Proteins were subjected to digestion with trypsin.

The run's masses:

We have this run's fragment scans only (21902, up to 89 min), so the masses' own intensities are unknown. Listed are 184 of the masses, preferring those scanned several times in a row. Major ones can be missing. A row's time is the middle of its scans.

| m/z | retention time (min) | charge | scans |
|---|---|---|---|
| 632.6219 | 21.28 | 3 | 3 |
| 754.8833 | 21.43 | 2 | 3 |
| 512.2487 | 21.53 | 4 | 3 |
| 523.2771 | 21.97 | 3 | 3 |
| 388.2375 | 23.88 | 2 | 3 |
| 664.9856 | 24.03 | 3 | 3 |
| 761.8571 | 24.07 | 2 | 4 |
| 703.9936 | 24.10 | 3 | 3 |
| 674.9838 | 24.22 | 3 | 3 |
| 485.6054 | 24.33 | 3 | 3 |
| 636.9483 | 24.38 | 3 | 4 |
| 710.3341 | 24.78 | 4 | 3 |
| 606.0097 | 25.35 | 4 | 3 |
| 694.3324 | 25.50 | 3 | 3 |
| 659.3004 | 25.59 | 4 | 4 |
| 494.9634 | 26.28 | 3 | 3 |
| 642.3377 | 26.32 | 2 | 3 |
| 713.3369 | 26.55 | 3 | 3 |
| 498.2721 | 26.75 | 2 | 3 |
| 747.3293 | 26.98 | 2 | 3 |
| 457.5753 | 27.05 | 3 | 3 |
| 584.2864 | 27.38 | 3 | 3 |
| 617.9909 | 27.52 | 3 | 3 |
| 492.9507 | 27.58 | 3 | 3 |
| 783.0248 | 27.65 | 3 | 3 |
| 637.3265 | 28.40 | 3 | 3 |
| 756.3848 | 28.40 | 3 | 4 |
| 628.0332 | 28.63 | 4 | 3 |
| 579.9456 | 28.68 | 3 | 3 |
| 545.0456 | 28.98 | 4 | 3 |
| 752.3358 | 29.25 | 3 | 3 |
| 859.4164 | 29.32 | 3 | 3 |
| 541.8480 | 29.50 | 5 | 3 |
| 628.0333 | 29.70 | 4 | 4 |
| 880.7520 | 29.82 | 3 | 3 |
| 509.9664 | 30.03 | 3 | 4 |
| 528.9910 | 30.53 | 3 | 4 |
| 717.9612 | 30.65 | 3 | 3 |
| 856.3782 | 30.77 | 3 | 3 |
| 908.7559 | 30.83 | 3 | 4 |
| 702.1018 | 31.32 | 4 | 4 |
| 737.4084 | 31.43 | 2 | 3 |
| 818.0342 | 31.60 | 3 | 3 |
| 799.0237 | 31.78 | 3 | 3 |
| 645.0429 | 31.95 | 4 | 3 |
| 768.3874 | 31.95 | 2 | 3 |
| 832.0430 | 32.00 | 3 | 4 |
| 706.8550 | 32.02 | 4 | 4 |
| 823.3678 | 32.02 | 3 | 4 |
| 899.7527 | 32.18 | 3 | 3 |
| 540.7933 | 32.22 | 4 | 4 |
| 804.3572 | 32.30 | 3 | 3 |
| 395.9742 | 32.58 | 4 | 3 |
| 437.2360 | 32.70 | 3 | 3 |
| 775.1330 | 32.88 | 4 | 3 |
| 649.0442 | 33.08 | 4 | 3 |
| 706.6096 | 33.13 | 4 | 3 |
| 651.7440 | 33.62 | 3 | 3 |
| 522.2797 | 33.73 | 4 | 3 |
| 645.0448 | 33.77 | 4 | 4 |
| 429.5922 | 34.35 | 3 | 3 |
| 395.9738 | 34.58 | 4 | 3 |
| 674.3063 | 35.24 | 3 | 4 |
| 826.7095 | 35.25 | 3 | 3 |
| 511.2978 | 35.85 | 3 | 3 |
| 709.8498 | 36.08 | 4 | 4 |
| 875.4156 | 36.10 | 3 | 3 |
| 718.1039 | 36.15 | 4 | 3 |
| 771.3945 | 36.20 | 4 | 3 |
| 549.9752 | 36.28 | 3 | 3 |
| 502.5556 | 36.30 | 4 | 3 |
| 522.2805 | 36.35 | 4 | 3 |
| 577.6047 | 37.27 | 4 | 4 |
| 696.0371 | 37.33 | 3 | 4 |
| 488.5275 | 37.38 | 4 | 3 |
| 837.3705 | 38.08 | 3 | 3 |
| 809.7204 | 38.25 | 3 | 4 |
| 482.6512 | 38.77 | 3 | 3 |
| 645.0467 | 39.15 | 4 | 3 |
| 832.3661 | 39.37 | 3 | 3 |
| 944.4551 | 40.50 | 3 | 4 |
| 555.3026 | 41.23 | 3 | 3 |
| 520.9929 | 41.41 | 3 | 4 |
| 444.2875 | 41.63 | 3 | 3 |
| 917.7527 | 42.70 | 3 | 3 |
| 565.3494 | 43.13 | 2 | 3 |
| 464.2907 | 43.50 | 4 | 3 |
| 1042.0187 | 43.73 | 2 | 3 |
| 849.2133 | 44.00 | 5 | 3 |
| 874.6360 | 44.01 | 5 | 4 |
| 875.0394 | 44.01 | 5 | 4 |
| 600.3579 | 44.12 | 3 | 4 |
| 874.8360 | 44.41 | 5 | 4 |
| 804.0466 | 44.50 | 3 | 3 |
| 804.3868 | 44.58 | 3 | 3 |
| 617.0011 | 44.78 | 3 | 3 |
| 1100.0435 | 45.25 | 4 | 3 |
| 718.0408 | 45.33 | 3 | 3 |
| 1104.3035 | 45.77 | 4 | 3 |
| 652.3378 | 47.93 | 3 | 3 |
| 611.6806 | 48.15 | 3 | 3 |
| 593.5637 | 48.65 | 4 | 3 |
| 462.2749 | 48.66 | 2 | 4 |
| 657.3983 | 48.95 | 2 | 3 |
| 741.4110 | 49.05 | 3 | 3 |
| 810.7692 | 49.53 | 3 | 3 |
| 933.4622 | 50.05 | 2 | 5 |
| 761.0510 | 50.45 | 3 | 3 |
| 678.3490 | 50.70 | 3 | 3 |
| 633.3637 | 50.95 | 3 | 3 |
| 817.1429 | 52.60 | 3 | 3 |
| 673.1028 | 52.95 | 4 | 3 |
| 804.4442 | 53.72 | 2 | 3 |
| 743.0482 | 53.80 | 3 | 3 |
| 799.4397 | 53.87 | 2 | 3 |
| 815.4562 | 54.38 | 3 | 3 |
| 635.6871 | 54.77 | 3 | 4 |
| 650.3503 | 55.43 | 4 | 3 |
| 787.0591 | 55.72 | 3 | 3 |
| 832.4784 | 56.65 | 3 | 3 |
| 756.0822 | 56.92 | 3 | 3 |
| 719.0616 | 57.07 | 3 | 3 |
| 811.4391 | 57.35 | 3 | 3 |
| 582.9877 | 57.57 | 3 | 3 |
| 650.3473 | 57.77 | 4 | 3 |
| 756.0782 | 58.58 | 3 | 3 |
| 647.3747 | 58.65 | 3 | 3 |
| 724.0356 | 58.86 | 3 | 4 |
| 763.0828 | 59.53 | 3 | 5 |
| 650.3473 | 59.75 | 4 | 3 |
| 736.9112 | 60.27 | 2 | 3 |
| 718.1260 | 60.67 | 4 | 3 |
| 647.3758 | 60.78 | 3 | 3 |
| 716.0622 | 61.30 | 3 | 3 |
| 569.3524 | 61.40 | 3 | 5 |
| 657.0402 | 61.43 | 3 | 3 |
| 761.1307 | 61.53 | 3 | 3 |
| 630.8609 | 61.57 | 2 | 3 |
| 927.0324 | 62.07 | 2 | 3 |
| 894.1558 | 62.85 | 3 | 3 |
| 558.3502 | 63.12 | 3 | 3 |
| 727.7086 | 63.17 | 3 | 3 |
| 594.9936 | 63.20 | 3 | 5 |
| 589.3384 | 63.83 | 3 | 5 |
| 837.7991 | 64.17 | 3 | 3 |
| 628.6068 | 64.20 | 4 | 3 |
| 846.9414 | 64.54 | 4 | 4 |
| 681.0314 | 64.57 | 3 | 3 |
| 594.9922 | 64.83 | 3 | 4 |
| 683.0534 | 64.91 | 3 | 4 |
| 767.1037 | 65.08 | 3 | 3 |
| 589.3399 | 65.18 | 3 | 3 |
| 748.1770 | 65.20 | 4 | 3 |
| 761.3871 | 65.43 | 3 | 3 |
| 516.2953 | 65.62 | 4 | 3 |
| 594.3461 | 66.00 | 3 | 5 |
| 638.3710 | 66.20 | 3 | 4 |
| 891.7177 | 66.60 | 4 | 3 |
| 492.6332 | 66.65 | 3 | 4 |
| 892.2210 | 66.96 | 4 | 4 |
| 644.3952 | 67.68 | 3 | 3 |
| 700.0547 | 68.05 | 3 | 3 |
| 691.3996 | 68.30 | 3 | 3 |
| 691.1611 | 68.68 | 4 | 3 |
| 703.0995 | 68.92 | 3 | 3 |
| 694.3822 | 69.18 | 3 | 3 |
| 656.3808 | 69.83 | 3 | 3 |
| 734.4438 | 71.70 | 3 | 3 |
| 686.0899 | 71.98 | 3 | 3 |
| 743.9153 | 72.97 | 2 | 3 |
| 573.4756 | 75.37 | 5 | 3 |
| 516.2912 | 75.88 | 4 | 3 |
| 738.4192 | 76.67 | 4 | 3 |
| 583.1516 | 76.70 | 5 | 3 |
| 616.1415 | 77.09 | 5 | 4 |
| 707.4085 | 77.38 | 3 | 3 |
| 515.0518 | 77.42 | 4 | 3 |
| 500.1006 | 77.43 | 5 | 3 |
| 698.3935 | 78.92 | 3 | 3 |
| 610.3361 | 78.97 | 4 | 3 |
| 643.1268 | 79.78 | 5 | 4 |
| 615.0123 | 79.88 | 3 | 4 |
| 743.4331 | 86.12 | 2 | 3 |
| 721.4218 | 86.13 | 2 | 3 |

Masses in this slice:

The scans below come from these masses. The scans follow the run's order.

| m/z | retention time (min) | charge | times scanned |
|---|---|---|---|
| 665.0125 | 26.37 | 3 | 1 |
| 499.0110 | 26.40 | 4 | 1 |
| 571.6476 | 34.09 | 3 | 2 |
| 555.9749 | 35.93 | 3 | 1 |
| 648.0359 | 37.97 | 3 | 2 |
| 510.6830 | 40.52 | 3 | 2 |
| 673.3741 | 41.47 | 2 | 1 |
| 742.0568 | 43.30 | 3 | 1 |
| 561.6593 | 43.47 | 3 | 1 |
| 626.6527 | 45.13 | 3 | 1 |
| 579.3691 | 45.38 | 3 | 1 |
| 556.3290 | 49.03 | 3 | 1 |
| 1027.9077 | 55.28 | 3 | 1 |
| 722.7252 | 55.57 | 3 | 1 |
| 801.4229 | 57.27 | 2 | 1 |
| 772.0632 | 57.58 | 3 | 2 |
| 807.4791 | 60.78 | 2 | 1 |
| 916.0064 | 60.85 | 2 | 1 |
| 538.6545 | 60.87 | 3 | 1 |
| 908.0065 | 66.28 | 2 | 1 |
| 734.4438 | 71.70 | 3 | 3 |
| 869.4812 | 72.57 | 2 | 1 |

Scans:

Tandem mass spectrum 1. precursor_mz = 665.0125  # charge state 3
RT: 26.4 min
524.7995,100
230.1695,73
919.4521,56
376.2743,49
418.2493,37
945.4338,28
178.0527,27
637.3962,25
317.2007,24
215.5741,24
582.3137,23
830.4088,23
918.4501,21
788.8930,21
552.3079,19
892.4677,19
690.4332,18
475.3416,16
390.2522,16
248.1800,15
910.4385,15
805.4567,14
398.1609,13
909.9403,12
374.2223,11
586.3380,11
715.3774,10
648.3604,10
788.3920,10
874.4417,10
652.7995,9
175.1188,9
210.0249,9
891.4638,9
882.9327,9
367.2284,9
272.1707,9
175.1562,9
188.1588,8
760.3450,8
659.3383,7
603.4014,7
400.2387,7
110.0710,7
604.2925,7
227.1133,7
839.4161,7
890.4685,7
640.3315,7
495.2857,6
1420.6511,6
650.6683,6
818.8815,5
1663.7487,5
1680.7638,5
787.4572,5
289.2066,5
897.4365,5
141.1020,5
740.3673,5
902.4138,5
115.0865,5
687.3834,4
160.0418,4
Peaks accounted for: 524.7995 (y7++), 230.1695 (cleaved tag), 376.2743 (y1), 418.2493 (b2), 945.4338 (b7), 317.2007 (b1), 582.3137 (y8++), 830.4088 (b6), 690.4332 (y4), 475.3416 (y2), 390.2522 (a2), 805.4567 (y5), 586.3380 (b4), 715.3774 (b5), 788.3920 (y12++), 659.3383 (p-NH3+++), 603.4014 (y3), 400.2387 (b2-H2O), 289.2066 (a1), 687.3834 (a5)
Plausible peptides:
  (tmt)-STPAEDDSRDSQVK(tmt) (prob. 99%)

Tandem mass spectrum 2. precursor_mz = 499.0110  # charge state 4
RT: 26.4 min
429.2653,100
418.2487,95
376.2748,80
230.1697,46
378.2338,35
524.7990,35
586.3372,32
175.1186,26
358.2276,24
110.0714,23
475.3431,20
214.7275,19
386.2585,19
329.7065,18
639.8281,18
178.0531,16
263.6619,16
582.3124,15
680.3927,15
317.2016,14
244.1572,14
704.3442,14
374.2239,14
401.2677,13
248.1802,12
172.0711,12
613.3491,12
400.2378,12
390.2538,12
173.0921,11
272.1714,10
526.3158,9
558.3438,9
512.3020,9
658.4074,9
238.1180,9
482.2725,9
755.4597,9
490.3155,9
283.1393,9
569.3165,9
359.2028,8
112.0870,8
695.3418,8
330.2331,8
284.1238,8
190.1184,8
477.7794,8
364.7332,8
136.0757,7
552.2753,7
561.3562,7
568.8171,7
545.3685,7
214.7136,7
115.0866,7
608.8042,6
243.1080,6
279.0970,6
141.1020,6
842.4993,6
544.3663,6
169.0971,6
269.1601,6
The same neutral mass as scan 1, at another charge and at about the same time. The peaks in common include scan 1's b1, b2, b4, y1, y2, y7++ and y8++.
Peaks accounted for: 418.2487 (b2), 376.2748 (y1), 230.1697 (cleaved tag), 524.7990 (y7++), 586.3372 (b4), 475.3431 (y2), 639.8281 (y9++), 582.3124 (y8++), 317.2016 (b1), 704.3442 (y10++), 400.2378 (b2-H2O), 390.2538 (a2), 558.3438 (a4), 112.0870 (immonium R-NH3), 695.3418 (y10-H2O++)
Plausible peptides:
  (tmt)-STPAEDDSRDSQVK(tmt) (prob. 99%)

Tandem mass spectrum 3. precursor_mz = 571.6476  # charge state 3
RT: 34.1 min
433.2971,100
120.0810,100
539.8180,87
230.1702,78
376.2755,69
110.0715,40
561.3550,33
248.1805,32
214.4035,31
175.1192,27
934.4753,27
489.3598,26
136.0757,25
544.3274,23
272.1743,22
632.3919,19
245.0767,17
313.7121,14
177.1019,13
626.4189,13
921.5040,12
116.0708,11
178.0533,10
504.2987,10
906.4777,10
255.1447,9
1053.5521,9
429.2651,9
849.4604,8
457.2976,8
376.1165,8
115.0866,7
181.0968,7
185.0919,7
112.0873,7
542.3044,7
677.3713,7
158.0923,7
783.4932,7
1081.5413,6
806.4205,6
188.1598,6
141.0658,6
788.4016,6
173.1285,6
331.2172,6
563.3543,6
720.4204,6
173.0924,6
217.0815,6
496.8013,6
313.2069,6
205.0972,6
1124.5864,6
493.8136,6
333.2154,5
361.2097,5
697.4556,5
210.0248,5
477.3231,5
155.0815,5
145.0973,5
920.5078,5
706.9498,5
Peaks accounted for: 433.2971 (y2), 120.0810 (immonium F), 230.1702 (cleaved tag), 376.2755 (y1), 561.3550 (y3), 934.4753 (b9), 136.0757 (immonium Y), 544.3274 (y3-NH3), 632.3919 (y4), 906.4777 (a9), 1053.5521 (a10), 112.0873 (immonium R-NH3), 542.3044 (b5), 1081.5413 (b10), 806.4205 (b7), 788.4016 (b7-H2O), 173.1285 (a2)
Plausible peptides:
  TVRGQYTAGFAQGK(tmt) (prob. 99%)

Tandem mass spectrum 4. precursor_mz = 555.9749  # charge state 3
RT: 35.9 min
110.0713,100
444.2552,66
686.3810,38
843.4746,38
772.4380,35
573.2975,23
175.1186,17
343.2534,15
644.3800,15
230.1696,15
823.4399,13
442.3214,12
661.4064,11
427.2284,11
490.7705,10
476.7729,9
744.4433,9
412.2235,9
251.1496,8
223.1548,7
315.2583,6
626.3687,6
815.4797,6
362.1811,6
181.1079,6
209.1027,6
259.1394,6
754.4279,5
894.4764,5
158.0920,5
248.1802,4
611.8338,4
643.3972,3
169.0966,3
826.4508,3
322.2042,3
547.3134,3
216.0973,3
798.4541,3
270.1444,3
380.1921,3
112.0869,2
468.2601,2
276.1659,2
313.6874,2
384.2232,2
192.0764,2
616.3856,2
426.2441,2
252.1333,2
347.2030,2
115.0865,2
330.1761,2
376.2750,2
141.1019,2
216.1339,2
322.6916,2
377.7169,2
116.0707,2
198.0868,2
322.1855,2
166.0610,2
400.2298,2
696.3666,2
Peaks accounted for: 110.0713 (immonium H), 444.2552 (y4), 686.3810 (y6), 843.4746 (b6), 772.4380 (b5), 573.2975 (y5), 175.1186 (y1), 343.2534 (b1), 644.3800 (b4), 230.1696 (cleaved tag), 823.4399 (y7), 442.3214 (b2), 427.2284 (y4-NH3), 490.7705 (b7++), 744.4433 (a5), 412.2235 (y7++), 251.1496 (int(HL)), 223.1548 (int(HL-CO)), 315.2583 (a1), 626.3687 (b4-H2O), 815.4797 (a6), 362.1811 (int(HLE-H2O)), 181.1079 (int(AH-CO)), 209.1027 (int(AH)), 259.1394 (y2-NH3), 754.4279 (b5-H2O), 894.4764 (y8), 158.0920 (y1-NH3), 611.8338 (b9++), 169.0966 (int(PA)), 826.4508 (b6-NH3), 547.3134 (b8++), 216.0973 (int(SQ)), 270.1444 (int(PAT)), 380.1921 (int(HLE)), 112.0869 (immonium R-NH3), 276.1659 (y2), 616.3856 (a4), 426.2441 (y4-H2O), 252.1333 (int(PAT-H2O)), 347.2030 (y3), 330.1761 (y3-NH3), 141.1019 (int(PA-CO)), 198.0868 (int(SQ-H2O)), 322.1855 (int(AHL))
Plausible peptides:
  (tmt)-IVDSQAHLEPATR (prob. 99%)

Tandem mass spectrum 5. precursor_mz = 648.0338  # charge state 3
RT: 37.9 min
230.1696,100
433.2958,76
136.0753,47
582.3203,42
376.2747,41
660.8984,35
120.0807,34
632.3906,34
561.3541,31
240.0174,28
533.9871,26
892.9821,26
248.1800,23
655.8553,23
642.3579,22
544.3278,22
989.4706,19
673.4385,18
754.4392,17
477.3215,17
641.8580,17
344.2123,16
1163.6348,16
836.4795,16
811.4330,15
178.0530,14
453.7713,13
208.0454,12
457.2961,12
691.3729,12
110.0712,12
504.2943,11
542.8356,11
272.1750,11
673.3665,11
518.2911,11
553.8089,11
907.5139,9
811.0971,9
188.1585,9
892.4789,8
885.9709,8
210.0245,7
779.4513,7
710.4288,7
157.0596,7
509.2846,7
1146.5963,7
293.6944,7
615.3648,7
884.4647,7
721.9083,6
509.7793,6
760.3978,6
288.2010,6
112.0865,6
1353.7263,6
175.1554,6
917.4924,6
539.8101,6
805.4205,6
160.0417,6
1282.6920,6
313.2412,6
Against scan 3, the neutral mass is about 229.16 Da heavier. Recurring here: scan 3's y1, y2, y3 and y4. Shifted by that mass: scan 3's b9 to 1163.6348.
Peaks accounted for: 230.1696 (cleaved tag), 433.2958 (y2), 136.0753 (immonium Y), 582.3203 (b9++), 376.2747 (y1), 120.0807 (immonium F), 632.3906 (y4), 561.3541 (y3), 655.8553 (b10++), 642.3579 (p-NH3+++), 544.3278 (y3-NH3), 754.4392 (b5-NH3), 1163.6348 (b9), 836.4795 (y6), 691.3729 (b11++), 518.2911 (b7++), 553.8089 (b8++), 907.5139 (y7), 779.4513 (y5), 509.2846 (b7-H2O++), 1146.5963 (b9-NH3), 293.6944 (b3++), 615.3648 (y4-NH3), 509.7793 (b7-NH3++), 112.0865 (immonium R-NH3), 917.4924 (b6-NH3)
Plausible peptides:
  (tmt)-TVRGQYTAGFAQGK(tmt) (prob. 99%)
Further peaks fit a co-eluting peptide: (tmt)-NLSESNDYVPRPASRPVTK(tmt), charge 4, m/z 647.86; its peaks: 457.2961 (b2), 477.3215 (y2), 673.3665 (b4), 673.4385 (y4), 760.3978 (b5), 989.4706 (b7)

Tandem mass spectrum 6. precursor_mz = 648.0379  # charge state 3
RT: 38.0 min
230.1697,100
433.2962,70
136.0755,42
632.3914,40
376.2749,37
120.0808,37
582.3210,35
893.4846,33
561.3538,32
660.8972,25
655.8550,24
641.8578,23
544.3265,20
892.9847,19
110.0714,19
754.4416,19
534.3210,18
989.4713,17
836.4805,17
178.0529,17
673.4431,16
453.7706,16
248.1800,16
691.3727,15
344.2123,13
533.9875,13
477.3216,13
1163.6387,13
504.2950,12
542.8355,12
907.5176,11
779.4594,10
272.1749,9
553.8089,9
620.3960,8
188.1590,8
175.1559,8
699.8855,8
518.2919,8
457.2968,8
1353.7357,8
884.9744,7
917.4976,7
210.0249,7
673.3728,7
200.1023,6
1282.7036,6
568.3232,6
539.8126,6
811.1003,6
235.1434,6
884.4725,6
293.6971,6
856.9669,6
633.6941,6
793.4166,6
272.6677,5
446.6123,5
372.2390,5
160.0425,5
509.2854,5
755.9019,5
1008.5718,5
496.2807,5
Same precursor as scan 5 and at about the same time. Recurring here: that scan's b11++, y1, y2, y3, y4, y5, y6 and y7.
Peaks accounted for: 230.1697 (cleaved tag), 433.2962 (y2), 136.0755 (immonium Y), 632.3914 (y4), 376.2749 (y1), 120.0808 (immonium F), 582.3210 (b9++), 561.3538 (y3), 655.8550 (b10++), 544.3265 (y3-NH3), 754.4416 (b5-NH3), 836.4805 (y6), 691.3727 (b11++), 1163.6387 (b9), 907.5176 (y7), 779.4594 (y5), 553.8089 (b8++), 518.2919 (b7++), 917.4976 (b6-NH3), 200.1023 (int(AQ)), 293.6971 (b3++), 272.6677 (y3-NH3++), 509.2854 (b7-H2O++), 1008.5718 (y8)
Plausible peptides:
  (tmt)-TVRGQYTAGFAQGK(tmt) (prob. 99%)

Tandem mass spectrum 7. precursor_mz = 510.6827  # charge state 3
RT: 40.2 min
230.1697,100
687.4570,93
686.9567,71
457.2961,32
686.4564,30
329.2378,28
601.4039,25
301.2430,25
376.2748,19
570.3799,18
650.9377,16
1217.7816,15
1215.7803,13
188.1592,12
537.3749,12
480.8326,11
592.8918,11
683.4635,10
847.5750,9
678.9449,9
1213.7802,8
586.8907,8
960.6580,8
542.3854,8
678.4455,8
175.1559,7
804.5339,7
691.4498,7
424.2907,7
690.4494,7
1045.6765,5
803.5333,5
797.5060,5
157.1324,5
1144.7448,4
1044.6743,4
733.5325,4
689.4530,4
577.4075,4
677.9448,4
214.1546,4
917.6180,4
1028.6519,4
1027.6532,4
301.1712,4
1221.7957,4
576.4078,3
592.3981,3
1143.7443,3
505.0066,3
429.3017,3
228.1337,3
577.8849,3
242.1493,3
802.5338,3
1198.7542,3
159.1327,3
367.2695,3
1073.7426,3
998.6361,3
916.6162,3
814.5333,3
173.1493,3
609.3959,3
Peaks accounted for: 230.1697 (cleaved tag), 457.2961 (b2), 329.2378 (b1), 601.4039 (y6++), 301.2430 (a1), 376.2748 (y1), 570.3799 (b3), 537.3749 (y5++), 480.8326 (y4++), 592.8918 (y6-NH3++), 683.4635 (b4), 847.5750 (y3), 960.6580 (y4), 542.3854 (a3), 424.2907 (y3++), 797.5060 (b5), 733.5325 (y2), 505.0066 (p-NH3+++), 429.3017 (a2), 577.8849 (b6++), 367.2695 (y2++), 1073.7426 (y5)
Plausible peptides:
  (tmt)-VQIINK(tmt)K(tmt) (prob. 99%)

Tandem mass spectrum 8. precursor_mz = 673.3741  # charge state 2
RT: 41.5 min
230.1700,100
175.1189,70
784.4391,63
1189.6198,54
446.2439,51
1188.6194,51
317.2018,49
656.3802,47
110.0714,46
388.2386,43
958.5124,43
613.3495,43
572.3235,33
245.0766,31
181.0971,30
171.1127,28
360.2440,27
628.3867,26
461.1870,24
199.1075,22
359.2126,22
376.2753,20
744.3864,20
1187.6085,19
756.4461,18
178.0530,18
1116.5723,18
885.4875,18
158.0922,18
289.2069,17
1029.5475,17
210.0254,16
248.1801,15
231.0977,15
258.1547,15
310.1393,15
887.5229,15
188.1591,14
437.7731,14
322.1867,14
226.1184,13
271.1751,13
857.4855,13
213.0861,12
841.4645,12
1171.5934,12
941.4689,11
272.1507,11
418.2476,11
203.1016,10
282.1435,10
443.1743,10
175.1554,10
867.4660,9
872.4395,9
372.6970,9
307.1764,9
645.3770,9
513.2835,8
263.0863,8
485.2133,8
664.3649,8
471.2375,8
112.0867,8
Peaks accounted for: 230.1700 (cleaved tag), 175.1189 (y1), 317.2018 (b1), 388.2386 (b2), 958.5124 (y8), 613.3495 (b4), 360.2440 (a2), 744.3864 (b5), 158.0922 (y1-NH3), 289.2069 (a1), 1029.5475 (y9), 271.1751 (y2-NH3), 941.4689 (b7-H2O), 485.2133 (int(PQMQ)), 664.3649 (p-H2O++), 112.0867 (immonium R-NH3)
Plausible peptides:
  (tmt)-SAPQMQSVLR (prob. 99%)

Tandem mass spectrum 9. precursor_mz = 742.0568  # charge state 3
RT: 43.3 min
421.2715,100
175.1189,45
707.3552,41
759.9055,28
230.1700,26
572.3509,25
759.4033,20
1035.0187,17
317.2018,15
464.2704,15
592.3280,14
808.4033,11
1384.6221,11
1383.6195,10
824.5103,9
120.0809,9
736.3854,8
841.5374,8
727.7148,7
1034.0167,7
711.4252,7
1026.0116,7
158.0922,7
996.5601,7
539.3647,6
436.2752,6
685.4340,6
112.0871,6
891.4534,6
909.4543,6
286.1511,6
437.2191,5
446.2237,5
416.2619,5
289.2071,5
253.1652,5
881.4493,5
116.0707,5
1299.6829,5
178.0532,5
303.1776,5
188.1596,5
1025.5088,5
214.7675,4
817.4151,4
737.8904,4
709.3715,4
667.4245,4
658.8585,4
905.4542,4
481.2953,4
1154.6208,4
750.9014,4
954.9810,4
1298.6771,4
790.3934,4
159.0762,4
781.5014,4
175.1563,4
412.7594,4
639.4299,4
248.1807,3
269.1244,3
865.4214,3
Peaks accounted for: 421.2715 (y7++), 175.1189 (y1), 707.3552 (b4), 759.9055 (y15++ isotope), 230.1700 (cleaved tag), 572.3509 (y5), 759.4033 (y15++), 317.2018 (b1), 464.2704 (b2), 592.3280 (b3), 808.4033 (b5), 1384.6221 (b12 isotope), 1383.6195 (b12), 824.5103 (y7-NH3), 120.0809 (immonium F), 736.3854 (p-NH3+++), 841.5374 (y7), 711.4252 (y6-NH3), 158.0922 (y1-NH3), 996.5601 (y9-NH3), 436.2752 (a2), 112.0871 (immonium R-NH3), 909.4543 (b6), 286.1511 (y2-NH3), 416.2619 (y3), 289.2071 (a1), 1299.6829 (y13-NH3 isotope), 303.1776 (y2), 1154.6208 (y11-NH3), 1298.6771 (y13-NH3), 790.3934 (b5-H2O), 159.0762 (int(TG)), 412.7594 (y7-NH3++)
Plausible peptides:
  (tmt)-SFQDTTGSGTGDLRGVIQR (prob. 99%)

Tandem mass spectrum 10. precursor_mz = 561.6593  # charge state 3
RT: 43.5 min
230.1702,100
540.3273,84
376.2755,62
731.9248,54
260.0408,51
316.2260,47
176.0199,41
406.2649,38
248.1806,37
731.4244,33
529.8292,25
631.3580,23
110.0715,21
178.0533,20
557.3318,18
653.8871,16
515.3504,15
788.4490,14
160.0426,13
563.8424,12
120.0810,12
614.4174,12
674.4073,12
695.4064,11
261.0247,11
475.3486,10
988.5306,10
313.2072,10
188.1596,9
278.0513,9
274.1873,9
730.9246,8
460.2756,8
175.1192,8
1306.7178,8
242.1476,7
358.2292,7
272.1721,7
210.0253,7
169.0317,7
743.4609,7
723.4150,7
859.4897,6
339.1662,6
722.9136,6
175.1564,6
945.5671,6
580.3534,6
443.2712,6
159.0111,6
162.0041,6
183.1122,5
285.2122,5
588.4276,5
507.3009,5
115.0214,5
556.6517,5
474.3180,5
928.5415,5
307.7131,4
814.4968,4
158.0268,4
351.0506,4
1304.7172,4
Peaks accounted for: 230.1702 (cleaved tag), 540.3273 (p-CH4SO+++), 376.2755 (y1), 316.2260 (y3++), 529.8292 (y7++), 653.8871 (y9++), 515.3504 (y2-NH3), 788.4490 (b5-CH4SO), 120.0810 (immonium F), 614.4174 (y3-NH3), 674.4073 (b4-CH4SO), 988.5306 (b7-CH4SO), 460.2756 (b2-CH4SO), 743.4609 (y4-NH3), 859.4897 (b6-CH4SO), 945.5671 (y6), 580.3534 (y8++), 928.5415 (y6-NH3), 307.7131 (y3-NH3++), 814.4968 (y5-NH3)
Plausible peptides:
  (tmt)-M(ox)FTINAEVRK(tmt) (prob. 99%)

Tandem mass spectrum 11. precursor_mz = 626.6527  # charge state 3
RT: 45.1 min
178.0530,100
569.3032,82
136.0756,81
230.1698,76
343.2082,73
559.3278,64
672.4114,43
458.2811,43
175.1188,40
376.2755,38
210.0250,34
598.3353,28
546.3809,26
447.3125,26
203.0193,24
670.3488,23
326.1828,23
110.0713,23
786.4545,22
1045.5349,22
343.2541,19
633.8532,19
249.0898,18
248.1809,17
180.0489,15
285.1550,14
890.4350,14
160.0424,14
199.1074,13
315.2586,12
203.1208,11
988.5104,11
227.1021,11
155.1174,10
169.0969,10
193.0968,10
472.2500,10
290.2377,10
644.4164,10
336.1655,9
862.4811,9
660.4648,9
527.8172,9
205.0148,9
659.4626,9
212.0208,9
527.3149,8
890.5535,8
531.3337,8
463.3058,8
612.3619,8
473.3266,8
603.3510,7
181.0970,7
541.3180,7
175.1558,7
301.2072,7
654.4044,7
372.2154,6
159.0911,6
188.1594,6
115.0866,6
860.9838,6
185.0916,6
Peaks accounted for: 569.3032 (y5), 136.0756 (immonium Y), 230.1698 (cleaved tag), 343.2082 (y3), 559.3278 (b3), 672.4114 (b4), 458.2811 (b2), 175.1188 (y1), 670.3488 (y6), 326.1828 (y3-NH3), 786.4545 (b5), 1045.5349 (b8), 343.2541 (b1), 285.1550 (y5++), 890.4350 (y8), 199.1074 (int(TP)), 315.2586 (a1), 988.5104 (b7), 227.1021 (int(PE)), 169.0969 (int(PA)), 472.2500 (y4), 644.4164 (a4), 531.3337 (a3), 181.0970 (int(TP-H2O)), 541.3180 (b3-H2O), 654.4044 (b4-H2O)
Plausible peptides:
  (tmt)-IDTLNSDGYTPEPAR (prob. 99%)

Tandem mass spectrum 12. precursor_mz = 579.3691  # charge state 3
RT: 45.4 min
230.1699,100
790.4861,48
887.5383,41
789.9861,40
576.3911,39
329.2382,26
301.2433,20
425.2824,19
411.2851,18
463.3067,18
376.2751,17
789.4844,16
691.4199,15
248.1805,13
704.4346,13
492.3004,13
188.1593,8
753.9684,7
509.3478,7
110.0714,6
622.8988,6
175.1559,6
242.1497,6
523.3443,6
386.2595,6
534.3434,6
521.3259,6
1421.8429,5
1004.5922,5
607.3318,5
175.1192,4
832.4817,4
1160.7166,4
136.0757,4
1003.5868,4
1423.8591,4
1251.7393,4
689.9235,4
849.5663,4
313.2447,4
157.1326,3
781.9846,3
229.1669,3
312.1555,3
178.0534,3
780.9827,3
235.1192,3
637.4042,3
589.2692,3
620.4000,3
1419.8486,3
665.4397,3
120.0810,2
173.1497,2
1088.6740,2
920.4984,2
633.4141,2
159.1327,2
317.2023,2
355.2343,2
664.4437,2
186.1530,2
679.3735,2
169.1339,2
Peaks accounted for: 230.1699 (cleaved tag), 790.4861 (y5), 887.5383 (y6), 576.3911 (y3), 329.2382 (b1), 301.2433 (a1), 425.2824 (b3++), 463.3067 (y2), 376.2751 (y1), 691.4199 (y4), 704.4346 (y8++), 492.3004 (b2), 622.8988 (y7++), 523.3443 (b5++), 521.3259 (int(YK(tmt))), 1160.7166 (b6), 136.0757 (immonium Y), 849.5663 (b3), 312.1555 (int(PVD)), 637.4042 (b7++)
Plausible peptides:
  (tmt)-VYK(tmt)PVDLSK(tmt) (prob. 99%)

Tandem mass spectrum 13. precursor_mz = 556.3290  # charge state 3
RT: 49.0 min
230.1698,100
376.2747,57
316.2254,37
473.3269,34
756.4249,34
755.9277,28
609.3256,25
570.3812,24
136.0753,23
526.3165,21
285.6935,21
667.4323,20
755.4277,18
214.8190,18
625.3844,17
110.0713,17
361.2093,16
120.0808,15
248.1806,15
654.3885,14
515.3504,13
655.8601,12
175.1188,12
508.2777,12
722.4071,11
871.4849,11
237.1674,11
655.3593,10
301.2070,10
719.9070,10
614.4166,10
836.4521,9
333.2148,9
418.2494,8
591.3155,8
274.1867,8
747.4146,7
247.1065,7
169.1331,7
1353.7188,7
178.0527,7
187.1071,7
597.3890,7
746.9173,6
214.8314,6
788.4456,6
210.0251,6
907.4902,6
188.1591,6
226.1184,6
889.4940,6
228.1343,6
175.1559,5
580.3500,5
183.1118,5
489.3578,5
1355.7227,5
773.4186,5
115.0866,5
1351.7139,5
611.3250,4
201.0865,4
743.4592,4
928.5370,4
Against scan 10, the neutral mass is about 15.99 Da lighter. The peaks in common include scan 10's y1, y3++ and y8++.
Peaks accounted for: 230.1698 (cleaved tag), 376.2747 (y1), 316.2254 (y3++), 609.3256 (b3), 361.2093 (b1), 120.0808 (immonium F), 515.3504 (y2-NH3), 508.2777 (b2), 722.4071 (b4), 614.4166 (y3-NH3), 836.4521 (b5), 333.2148 (a1), 591.3155 (b3-H2O), 907.4902 (b6), 580.3500 (y8++), 743.4592 (y4-NH3), 928.5370 (y6-NH3)
Plausible peptides:
  (tmt)-MFTINAEVRK(tmt) (prob. 99%)

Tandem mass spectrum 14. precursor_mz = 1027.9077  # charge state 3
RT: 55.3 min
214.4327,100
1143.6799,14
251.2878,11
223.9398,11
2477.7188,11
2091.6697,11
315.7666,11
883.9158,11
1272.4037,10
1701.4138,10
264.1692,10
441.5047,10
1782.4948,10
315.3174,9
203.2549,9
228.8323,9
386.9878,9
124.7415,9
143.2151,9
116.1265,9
Peaks accounted for: no ion series assigned
Plausible peptides: none found

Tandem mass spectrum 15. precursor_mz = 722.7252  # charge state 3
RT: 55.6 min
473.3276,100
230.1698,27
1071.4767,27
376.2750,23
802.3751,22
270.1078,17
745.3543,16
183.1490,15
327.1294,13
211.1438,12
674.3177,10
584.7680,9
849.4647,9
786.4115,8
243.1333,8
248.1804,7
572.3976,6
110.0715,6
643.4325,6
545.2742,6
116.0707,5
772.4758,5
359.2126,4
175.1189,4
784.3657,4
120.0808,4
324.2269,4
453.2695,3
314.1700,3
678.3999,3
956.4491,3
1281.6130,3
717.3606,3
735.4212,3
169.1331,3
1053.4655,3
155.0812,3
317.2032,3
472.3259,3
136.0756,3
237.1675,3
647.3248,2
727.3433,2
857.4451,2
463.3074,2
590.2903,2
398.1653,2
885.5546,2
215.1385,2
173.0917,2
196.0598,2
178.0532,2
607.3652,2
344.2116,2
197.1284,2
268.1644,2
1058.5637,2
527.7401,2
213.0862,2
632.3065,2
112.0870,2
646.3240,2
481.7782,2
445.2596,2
Peaks accounted for: 473.3276 (y2), 230.1698 (cleaved tag), 1071.4767 (b9), 376.2750 (y1), 802.3751 (b6), 270.1078 (int(PGD)), 745.3543 (b5), 183.1490 (int(PL-CO)), 327.1294 (int(GPGD)), 211.1438 (int(PL)), 674.3177 (b4), 243.1333 (int(LE)), 572.3976 (y3), 643.4325 (y4), 545.2742 (b3), 772.4758 (y5), 359.2126 (b1), 784.3657 (b6-H2O), 324.2269 (int(PLL)), 453.2695 (int(PLLE)), 314.1700 (int(LEA)), 956.4491 (b8), 1281.6130 (b11), 717.3606 (a5), 169.1331 (int(VP-CO)), 1053.4655 (b9-H2O), 155.0812 (int(GP)), 237.1675 (y2++), 727.3433 (b5-H2O), 885.5546 (y6), 215.1385 (int(LE-CO)), 197.1284 (int(VP)), 268.1644 (int(AVP)), 213.0862 (int(DP)), 646.3240 (a4)
Plausible peptides:
  (tmt)-EGEEAGPGDPLLEAVPK(tmt) (prob. 99%)

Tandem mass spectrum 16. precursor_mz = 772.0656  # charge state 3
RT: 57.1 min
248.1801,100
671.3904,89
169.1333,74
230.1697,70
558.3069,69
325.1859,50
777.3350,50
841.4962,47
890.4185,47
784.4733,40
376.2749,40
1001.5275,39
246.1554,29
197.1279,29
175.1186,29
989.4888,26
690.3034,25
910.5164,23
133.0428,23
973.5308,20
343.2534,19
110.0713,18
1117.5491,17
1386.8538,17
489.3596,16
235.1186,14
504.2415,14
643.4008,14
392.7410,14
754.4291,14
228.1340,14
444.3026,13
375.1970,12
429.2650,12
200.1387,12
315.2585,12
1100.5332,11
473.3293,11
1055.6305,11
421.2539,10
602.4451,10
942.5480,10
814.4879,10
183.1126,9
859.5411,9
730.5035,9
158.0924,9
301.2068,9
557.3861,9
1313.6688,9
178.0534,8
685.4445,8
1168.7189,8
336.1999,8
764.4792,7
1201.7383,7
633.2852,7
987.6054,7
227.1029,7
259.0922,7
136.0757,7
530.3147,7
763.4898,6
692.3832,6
Peaks accounted for: 671.3904 (b4), 169.1333 (int(PV-CO)), 230.1697 (cleaved tag), 558.3069 (b3), 325.1859 (int(PVQ)), 777.3350 (y7), 841.4962 (b6), 890.4185 (y8), 784.4733 (b5), 1001.5275 (b7), 246.1554 (y2), 197.1279 (int(PV)), 175.1186 (y1), 989.4888 (y9), 690.3034 (y6), 133.0428 (immonium C(cam)), 973.5308 (a7), 1117.5491 (y10), 504.2415 (y4), 643.4008 (a4), 228.1340 (int(VQ)), 375.1970 (y3), 429.2650 (b2), 200.1387 (int(VQ-CO)), 158.0924 (y1-NH3), 301.2068 (b1), 1313.6688 (y12), 633.2852 (y5), 259.0922 (int(EE)), 530.3147 (a3)
Plausible peptides:
  (tmt)-AQEILGC(cam)PVQVISGEEEAR (prob. 99%)

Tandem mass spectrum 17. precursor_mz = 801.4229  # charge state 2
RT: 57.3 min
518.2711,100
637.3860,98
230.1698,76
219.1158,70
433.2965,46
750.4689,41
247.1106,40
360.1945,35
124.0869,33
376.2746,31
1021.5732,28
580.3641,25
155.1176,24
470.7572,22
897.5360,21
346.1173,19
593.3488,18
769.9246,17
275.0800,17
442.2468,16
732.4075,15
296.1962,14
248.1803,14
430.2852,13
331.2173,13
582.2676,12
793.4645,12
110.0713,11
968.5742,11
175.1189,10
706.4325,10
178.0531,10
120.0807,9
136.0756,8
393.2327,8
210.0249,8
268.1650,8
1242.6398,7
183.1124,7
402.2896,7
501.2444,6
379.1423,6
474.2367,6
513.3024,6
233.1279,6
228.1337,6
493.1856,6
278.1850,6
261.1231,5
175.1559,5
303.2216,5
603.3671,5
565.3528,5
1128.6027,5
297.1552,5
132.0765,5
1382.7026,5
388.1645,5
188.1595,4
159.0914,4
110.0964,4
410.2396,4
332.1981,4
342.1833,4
Peaks accounted for: 637.3860 (y4), 230.1698 (cleaved tag), 219.1158 (a2), 433.2965 (y2), 750.4689 (y5), 247.1106 (b2), 360.1945 (b3), 376.2746 (y1), 580.3641 (y3), 897.5360 (y6), 346.1173 (int(NC(cam)A)), 275.0800 (int(NC(cam))), 296.1962 (b3-CH4SO), 968.5742 (y7), 120.0807 (immonium F), 1242.6398 (y9), 183.1124 (b2-CH4SO), 379.1423 (int(C(cam)AF)), 474.2367 (b4), 228.1337 (int(IN)), 493.1856 (int(NC(cam)AF)), 1128.6027 (y8), 388.1645 (int(INC(cam))), 410.2396 (b4-CH4SO), 332.1981 (a3), 342.1833 (b3-H2O)
Plausible peptides:
  M(ox)VINC(cam)AFIGFGK(tmt) (prob. 99%)

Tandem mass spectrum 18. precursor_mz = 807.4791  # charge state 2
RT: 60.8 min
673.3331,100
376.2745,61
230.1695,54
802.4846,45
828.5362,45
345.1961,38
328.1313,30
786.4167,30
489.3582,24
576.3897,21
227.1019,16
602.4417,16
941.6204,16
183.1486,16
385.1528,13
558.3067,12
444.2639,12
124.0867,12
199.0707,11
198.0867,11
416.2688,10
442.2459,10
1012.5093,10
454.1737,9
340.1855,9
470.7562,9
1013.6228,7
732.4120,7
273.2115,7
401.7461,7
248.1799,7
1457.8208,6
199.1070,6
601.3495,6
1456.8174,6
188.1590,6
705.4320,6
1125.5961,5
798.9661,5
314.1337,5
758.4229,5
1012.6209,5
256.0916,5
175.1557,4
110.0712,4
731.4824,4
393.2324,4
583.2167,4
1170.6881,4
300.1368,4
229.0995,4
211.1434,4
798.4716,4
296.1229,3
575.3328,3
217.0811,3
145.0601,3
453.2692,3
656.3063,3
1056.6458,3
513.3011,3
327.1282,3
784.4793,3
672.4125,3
Peaks accounted for: 673.3331 (b4), 376.2745 (y1), 230.1695 (cleaved tag), 828.5362 (y5), 345.1961 (b1), 786.4167 (b5), 489.3582 (y2), 227.1019 (int(PE)), 602.4417 (y3), 941.6204 (y6), 183.1486 (int(LP-CO)), 558.3067 (b3), 444.2639 (b2), 416.2688 (a2), 1012.5093 (b7), 340.1855 (int(LPE)), 199.1070 (int(PE-CO)), 1125.5961 (b8), 798.9661 (p-NH3++), 758.4229 (a5), 731.4824 (y4), 1170.6881 (y8), 211.1434 (int(LP)), 798.4716 (p-H2O++), 453.2692 (int(LPEL)), 656.3063 (b4-NH3), 1056.6458 (y7)
Plausible peptides:
  (tmt)-DVNDLPELLK(tmt) (prob. 99%)

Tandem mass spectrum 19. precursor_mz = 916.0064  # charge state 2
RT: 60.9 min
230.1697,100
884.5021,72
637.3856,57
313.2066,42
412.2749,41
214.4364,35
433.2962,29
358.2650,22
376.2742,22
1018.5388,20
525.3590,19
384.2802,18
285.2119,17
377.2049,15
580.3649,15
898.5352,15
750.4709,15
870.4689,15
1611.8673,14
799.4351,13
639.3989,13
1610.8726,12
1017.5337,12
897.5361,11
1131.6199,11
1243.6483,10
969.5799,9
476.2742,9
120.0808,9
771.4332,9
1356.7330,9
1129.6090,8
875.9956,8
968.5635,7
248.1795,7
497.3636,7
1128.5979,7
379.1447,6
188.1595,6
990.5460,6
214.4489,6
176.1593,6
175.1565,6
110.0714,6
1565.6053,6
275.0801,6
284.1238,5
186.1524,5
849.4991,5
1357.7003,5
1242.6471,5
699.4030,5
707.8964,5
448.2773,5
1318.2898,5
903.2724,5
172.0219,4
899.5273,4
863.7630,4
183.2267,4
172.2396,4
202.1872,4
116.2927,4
Against scan 17, this peptide measures about 229.17 Da heavier. Shared peaks include that scan's y1, y2, y3, y4, y5, y6, y8 and y9. Moved by the same mass: that scan's b2 to 476.2742.
Peaks accounted for: 230.1697 (cleaved tag), 637.3856 (y4), 412.2749 (b2-CH4SO), 433.2962 (y2), 358.2650 (y1-H2O), 376.2742 (y1), 525.3590 (b3-CH4SO), 377.2049 (b1), 580.3649 (y3), 750.4709 (y5), 870.4689 (b6-CH4SO), 799.4351 (b5-CH4SO), 639.3989 (b4-CH4SO), 1017.5337 (b7-CH4SO), 897.5361 (y6), 476.2742 (b2), 120.0808 (immonium F), 1129.6090 (y8 isotope), 1128.5979 (y8), 379.1447 (int(C(cam)AF)), 1242.6471 (y9), 448.2773 (a2)
Plausible peptides:
  (tmt)-M(ox)VINC(cam)AFIGFGK(tmt) (prob. 99%)

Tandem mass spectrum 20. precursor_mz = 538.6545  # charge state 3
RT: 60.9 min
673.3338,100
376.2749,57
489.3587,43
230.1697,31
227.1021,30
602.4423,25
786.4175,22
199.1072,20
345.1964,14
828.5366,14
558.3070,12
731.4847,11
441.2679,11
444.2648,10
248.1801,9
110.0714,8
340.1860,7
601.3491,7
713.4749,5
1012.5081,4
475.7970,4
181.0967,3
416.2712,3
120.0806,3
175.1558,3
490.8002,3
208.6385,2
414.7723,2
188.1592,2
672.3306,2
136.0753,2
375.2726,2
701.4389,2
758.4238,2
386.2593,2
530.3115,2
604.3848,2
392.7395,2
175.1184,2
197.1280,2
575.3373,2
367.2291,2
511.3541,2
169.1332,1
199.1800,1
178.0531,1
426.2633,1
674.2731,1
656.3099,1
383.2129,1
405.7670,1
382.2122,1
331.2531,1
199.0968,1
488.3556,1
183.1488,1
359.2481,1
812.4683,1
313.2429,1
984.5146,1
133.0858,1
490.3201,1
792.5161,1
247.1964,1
The same neutral mass as scan 18, in a different charge state and at about the same time. The peaks in common include scan 18's b4, b5, b7, y1, y2, y3, y4 and y5.
Peaks accounted for: 673.3338 (b4), 376.2749 (y1), 489.3587 (y2), 230.1697 (cleaved tag), 227.1021 (int(PE)), 602.4423 (y3), 786.4175 (b5), 199.1072 (int(PE-CO)), 345.1964 (b1), 828.5366 (y5), 558.3070 (b3), 731.4847 (y4), 444.2648 (b2), 340.1860 (int(LPE)), 713.4749 (y4-H2O), 1012.5081 (b7), 416.2712 (a2), 414.7723 (y5++), 758.4238 (a5), 530.3115 (a3), 656.3099 (b4-NH3), 405.7670 (y5-H2O++), 359.2481 (y1-NH3), 984.5146 (a7)
Plausible peptides:
  (tmt)-DVNDLPELLK(tmt) (prob. 99%)

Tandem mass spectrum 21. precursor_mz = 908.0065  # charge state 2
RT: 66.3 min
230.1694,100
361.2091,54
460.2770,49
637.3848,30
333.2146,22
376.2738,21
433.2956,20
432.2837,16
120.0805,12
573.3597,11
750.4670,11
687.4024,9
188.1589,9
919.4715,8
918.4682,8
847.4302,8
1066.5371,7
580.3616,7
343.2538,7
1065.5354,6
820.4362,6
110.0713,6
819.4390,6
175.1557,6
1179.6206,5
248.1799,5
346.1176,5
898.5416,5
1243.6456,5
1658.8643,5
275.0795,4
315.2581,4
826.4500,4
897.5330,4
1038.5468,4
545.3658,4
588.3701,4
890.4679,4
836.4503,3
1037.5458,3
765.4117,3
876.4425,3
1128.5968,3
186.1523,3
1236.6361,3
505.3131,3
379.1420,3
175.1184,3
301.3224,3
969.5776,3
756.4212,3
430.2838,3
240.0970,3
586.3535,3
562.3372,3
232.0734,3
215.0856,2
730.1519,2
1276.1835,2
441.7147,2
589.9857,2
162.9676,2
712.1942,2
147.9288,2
Compared with scan 19, the neutral mass is about 16.00 Da lighter. The peaks in common include scan 19's y1, y2, y3, y4, y5, y6 and y8. Shifted by that mass: that scan's b1 to 361.2091, b2 to 460.2770.
Peaks accounted for: 230.1694 (cleaved tag), 361.2091 (b1), 460.2770 (b2), 637.3848 (y4), 333.2146 (a1), 376.2738 (y1), 433.2956 (y2), 432.2837 (a2), 120.0805 (immonium F), 573.3597 (b3), 750.4670 (y5), 687.4024 (b4), 919.4715 (b6 isotope), 918.4682 (b6), 847.4302 (b5), 1066.5371 (b7 isotope), 580.3616 (y3), 1065.5354 (b7), 819.4390 (a5), 346.1176 (int(NC(cam)A)), 275.0795 (int(NC(cam))), 897.5330 (y6), 1038.5468 (a7 isotope), 545.3658 (a3), 890.4679 (a6), 1037.5458 (a7), 1128.5968 (y8), 379.1420 (int(C(cam)AF)), 232.0734 (int(C(cam)A))
Plausible peptides:
  (tmt)-MVINC(cam)AFIGFGK(tmt) (prob. 99%)

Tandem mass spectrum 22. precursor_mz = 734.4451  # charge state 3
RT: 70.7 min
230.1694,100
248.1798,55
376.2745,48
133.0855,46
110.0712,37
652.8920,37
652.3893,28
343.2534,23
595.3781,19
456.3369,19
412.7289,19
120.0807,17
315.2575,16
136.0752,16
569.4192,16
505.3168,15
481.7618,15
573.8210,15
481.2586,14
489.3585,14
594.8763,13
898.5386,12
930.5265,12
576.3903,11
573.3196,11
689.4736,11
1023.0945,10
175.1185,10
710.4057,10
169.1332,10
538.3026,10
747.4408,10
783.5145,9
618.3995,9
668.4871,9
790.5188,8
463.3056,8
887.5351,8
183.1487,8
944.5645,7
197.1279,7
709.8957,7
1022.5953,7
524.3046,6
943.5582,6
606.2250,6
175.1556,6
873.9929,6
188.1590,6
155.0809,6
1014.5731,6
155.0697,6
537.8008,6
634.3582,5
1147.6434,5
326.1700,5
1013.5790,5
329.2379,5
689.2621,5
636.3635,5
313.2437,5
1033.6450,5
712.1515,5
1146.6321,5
Peaks accounted for: 230.1694 (cleaved tag), 376.2745 (y1), 652.8920 (y9++ isotope), 652.3893 (y9++), 343.2534 (b1), 456.3369 (b2), 315.2575 (a1), 569.4192 (b3), 489.3585 (y2), 594.8763 (y8++), 898.5386 (b6), 689.4736 (y4), 783.5145 (b5), 668.4871 (b4), 790.5188 (y5), 709.8957 (y10++)
Plausible peptides:
  (tmt)-ILLVDDDRELTSLLK(tmt) (prob. 99%)

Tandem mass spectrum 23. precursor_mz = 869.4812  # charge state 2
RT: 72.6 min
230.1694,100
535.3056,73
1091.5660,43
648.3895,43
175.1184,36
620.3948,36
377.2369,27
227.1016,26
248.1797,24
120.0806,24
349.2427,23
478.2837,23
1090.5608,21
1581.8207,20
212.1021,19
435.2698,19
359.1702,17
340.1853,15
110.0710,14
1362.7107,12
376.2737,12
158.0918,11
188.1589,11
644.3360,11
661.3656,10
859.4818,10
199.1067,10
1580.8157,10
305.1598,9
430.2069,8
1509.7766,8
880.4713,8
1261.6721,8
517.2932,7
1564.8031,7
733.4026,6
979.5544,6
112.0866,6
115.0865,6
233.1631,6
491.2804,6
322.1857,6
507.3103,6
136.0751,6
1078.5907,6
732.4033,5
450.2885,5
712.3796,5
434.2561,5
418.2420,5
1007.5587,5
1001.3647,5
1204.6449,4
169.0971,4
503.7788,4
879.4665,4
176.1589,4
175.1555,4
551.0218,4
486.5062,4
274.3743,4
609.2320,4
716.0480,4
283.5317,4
Peaks accounted for: 230.1694 (cleaved tag), 535.3056 (b3), 648.3895 (b4), 175.1184 (y1), 620.3948 (a4), 377.2369 (b1), 227.1016 (int(PE)), 120.0806 (immonium F), 349.2427 (a1), 478.2837 (b2), 1090.5608 (y9), 212.1021 (int(PN)), 435.2698 (y3), 359.1702 (int(PNF)), 340.1853 (int(PEL)), 158.0918 (y1-NH3), 644.3360 (y5-NH3), 661.3656 (y5), 859.4818 (b6), 199.1067 (int(PE-CO)), 305.1598 (y2-NH3), 430.2069 (int(PNFA)), 517.2932 (b3-H2O), 112.0866 (immonium R-NH3), 322.1857 (y2), 507.3103 (a3), 732.4033 (y6), 450.2885 (a2), 418.2420 (y3-NH3), 169.0971 (int(AP)), 879.4665 (y7)
Plausible peptides:
  (tmt)-FTGIPNFAPELFR (prob. 99%)

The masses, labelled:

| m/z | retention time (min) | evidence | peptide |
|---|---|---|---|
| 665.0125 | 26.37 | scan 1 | (tmt)-STPAEDDSRDSQVK(tmt) |
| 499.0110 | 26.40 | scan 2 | (tmt)-STPAEDDSRDSQVK(tmt) |
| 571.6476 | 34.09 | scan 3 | TVRGQYTAGFAQGK(tmt) |
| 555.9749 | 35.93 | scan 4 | (tmt)-IVDSQAHLEPATR |
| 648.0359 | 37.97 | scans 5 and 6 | (tmt)-TVRGQYTAGFAQGK(tmt) |
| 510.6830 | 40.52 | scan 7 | (tmt)-VQIINK(tmt)K(tmt) |
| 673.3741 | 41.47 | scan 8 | (tmt)-SAPQMQSVLR |
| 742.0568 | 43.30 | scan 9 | (tmt)-SFQDTTGSGTGDLRGVIQR |
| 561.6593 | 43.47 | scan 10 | (tmt)-M(ox)FTINAEVRK(tmt) |
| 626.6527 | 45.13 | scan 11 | (tmt)-IDTLNSDGYTPEPAR |
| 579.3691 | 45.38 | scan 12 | (tmt)-VYK(tmt)PVDLSK(tmt) |
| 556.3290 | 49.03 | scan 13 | (tmt)-MFTINAEVRK(tmt) |
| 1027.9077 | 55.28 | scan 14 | no label |
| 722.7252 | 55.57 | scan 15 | (tmt)-EGEEAGPGDPLLEAVPK(tmt) |
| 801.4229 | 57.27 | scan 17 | M(ox)VINC(cam)AFIGFGK(tmt) |
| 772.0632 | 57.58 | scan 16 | (tmt)-AQEILGC(cam)PVQVISGEEEAR |
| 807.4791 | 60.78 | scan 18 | (tmt)-DVNDLPELLK(tmt) |
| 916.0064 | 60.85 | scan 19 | (tmt)-M(ox)VINC(cam)AFIGFGK(tmt) |
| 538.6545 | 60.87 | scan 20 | (tmt)-DVNDLPELLK(tmt) |
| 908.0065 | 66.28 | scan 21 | (tmt)-MVINC(cam)AFIGFGK(tmt) |
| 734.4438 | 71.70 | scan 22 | (tmt)-ILLVDDDRELTSLLK(tmt) |
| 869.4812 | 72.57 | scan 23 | (tmt)-FTGIPNFAPELFR |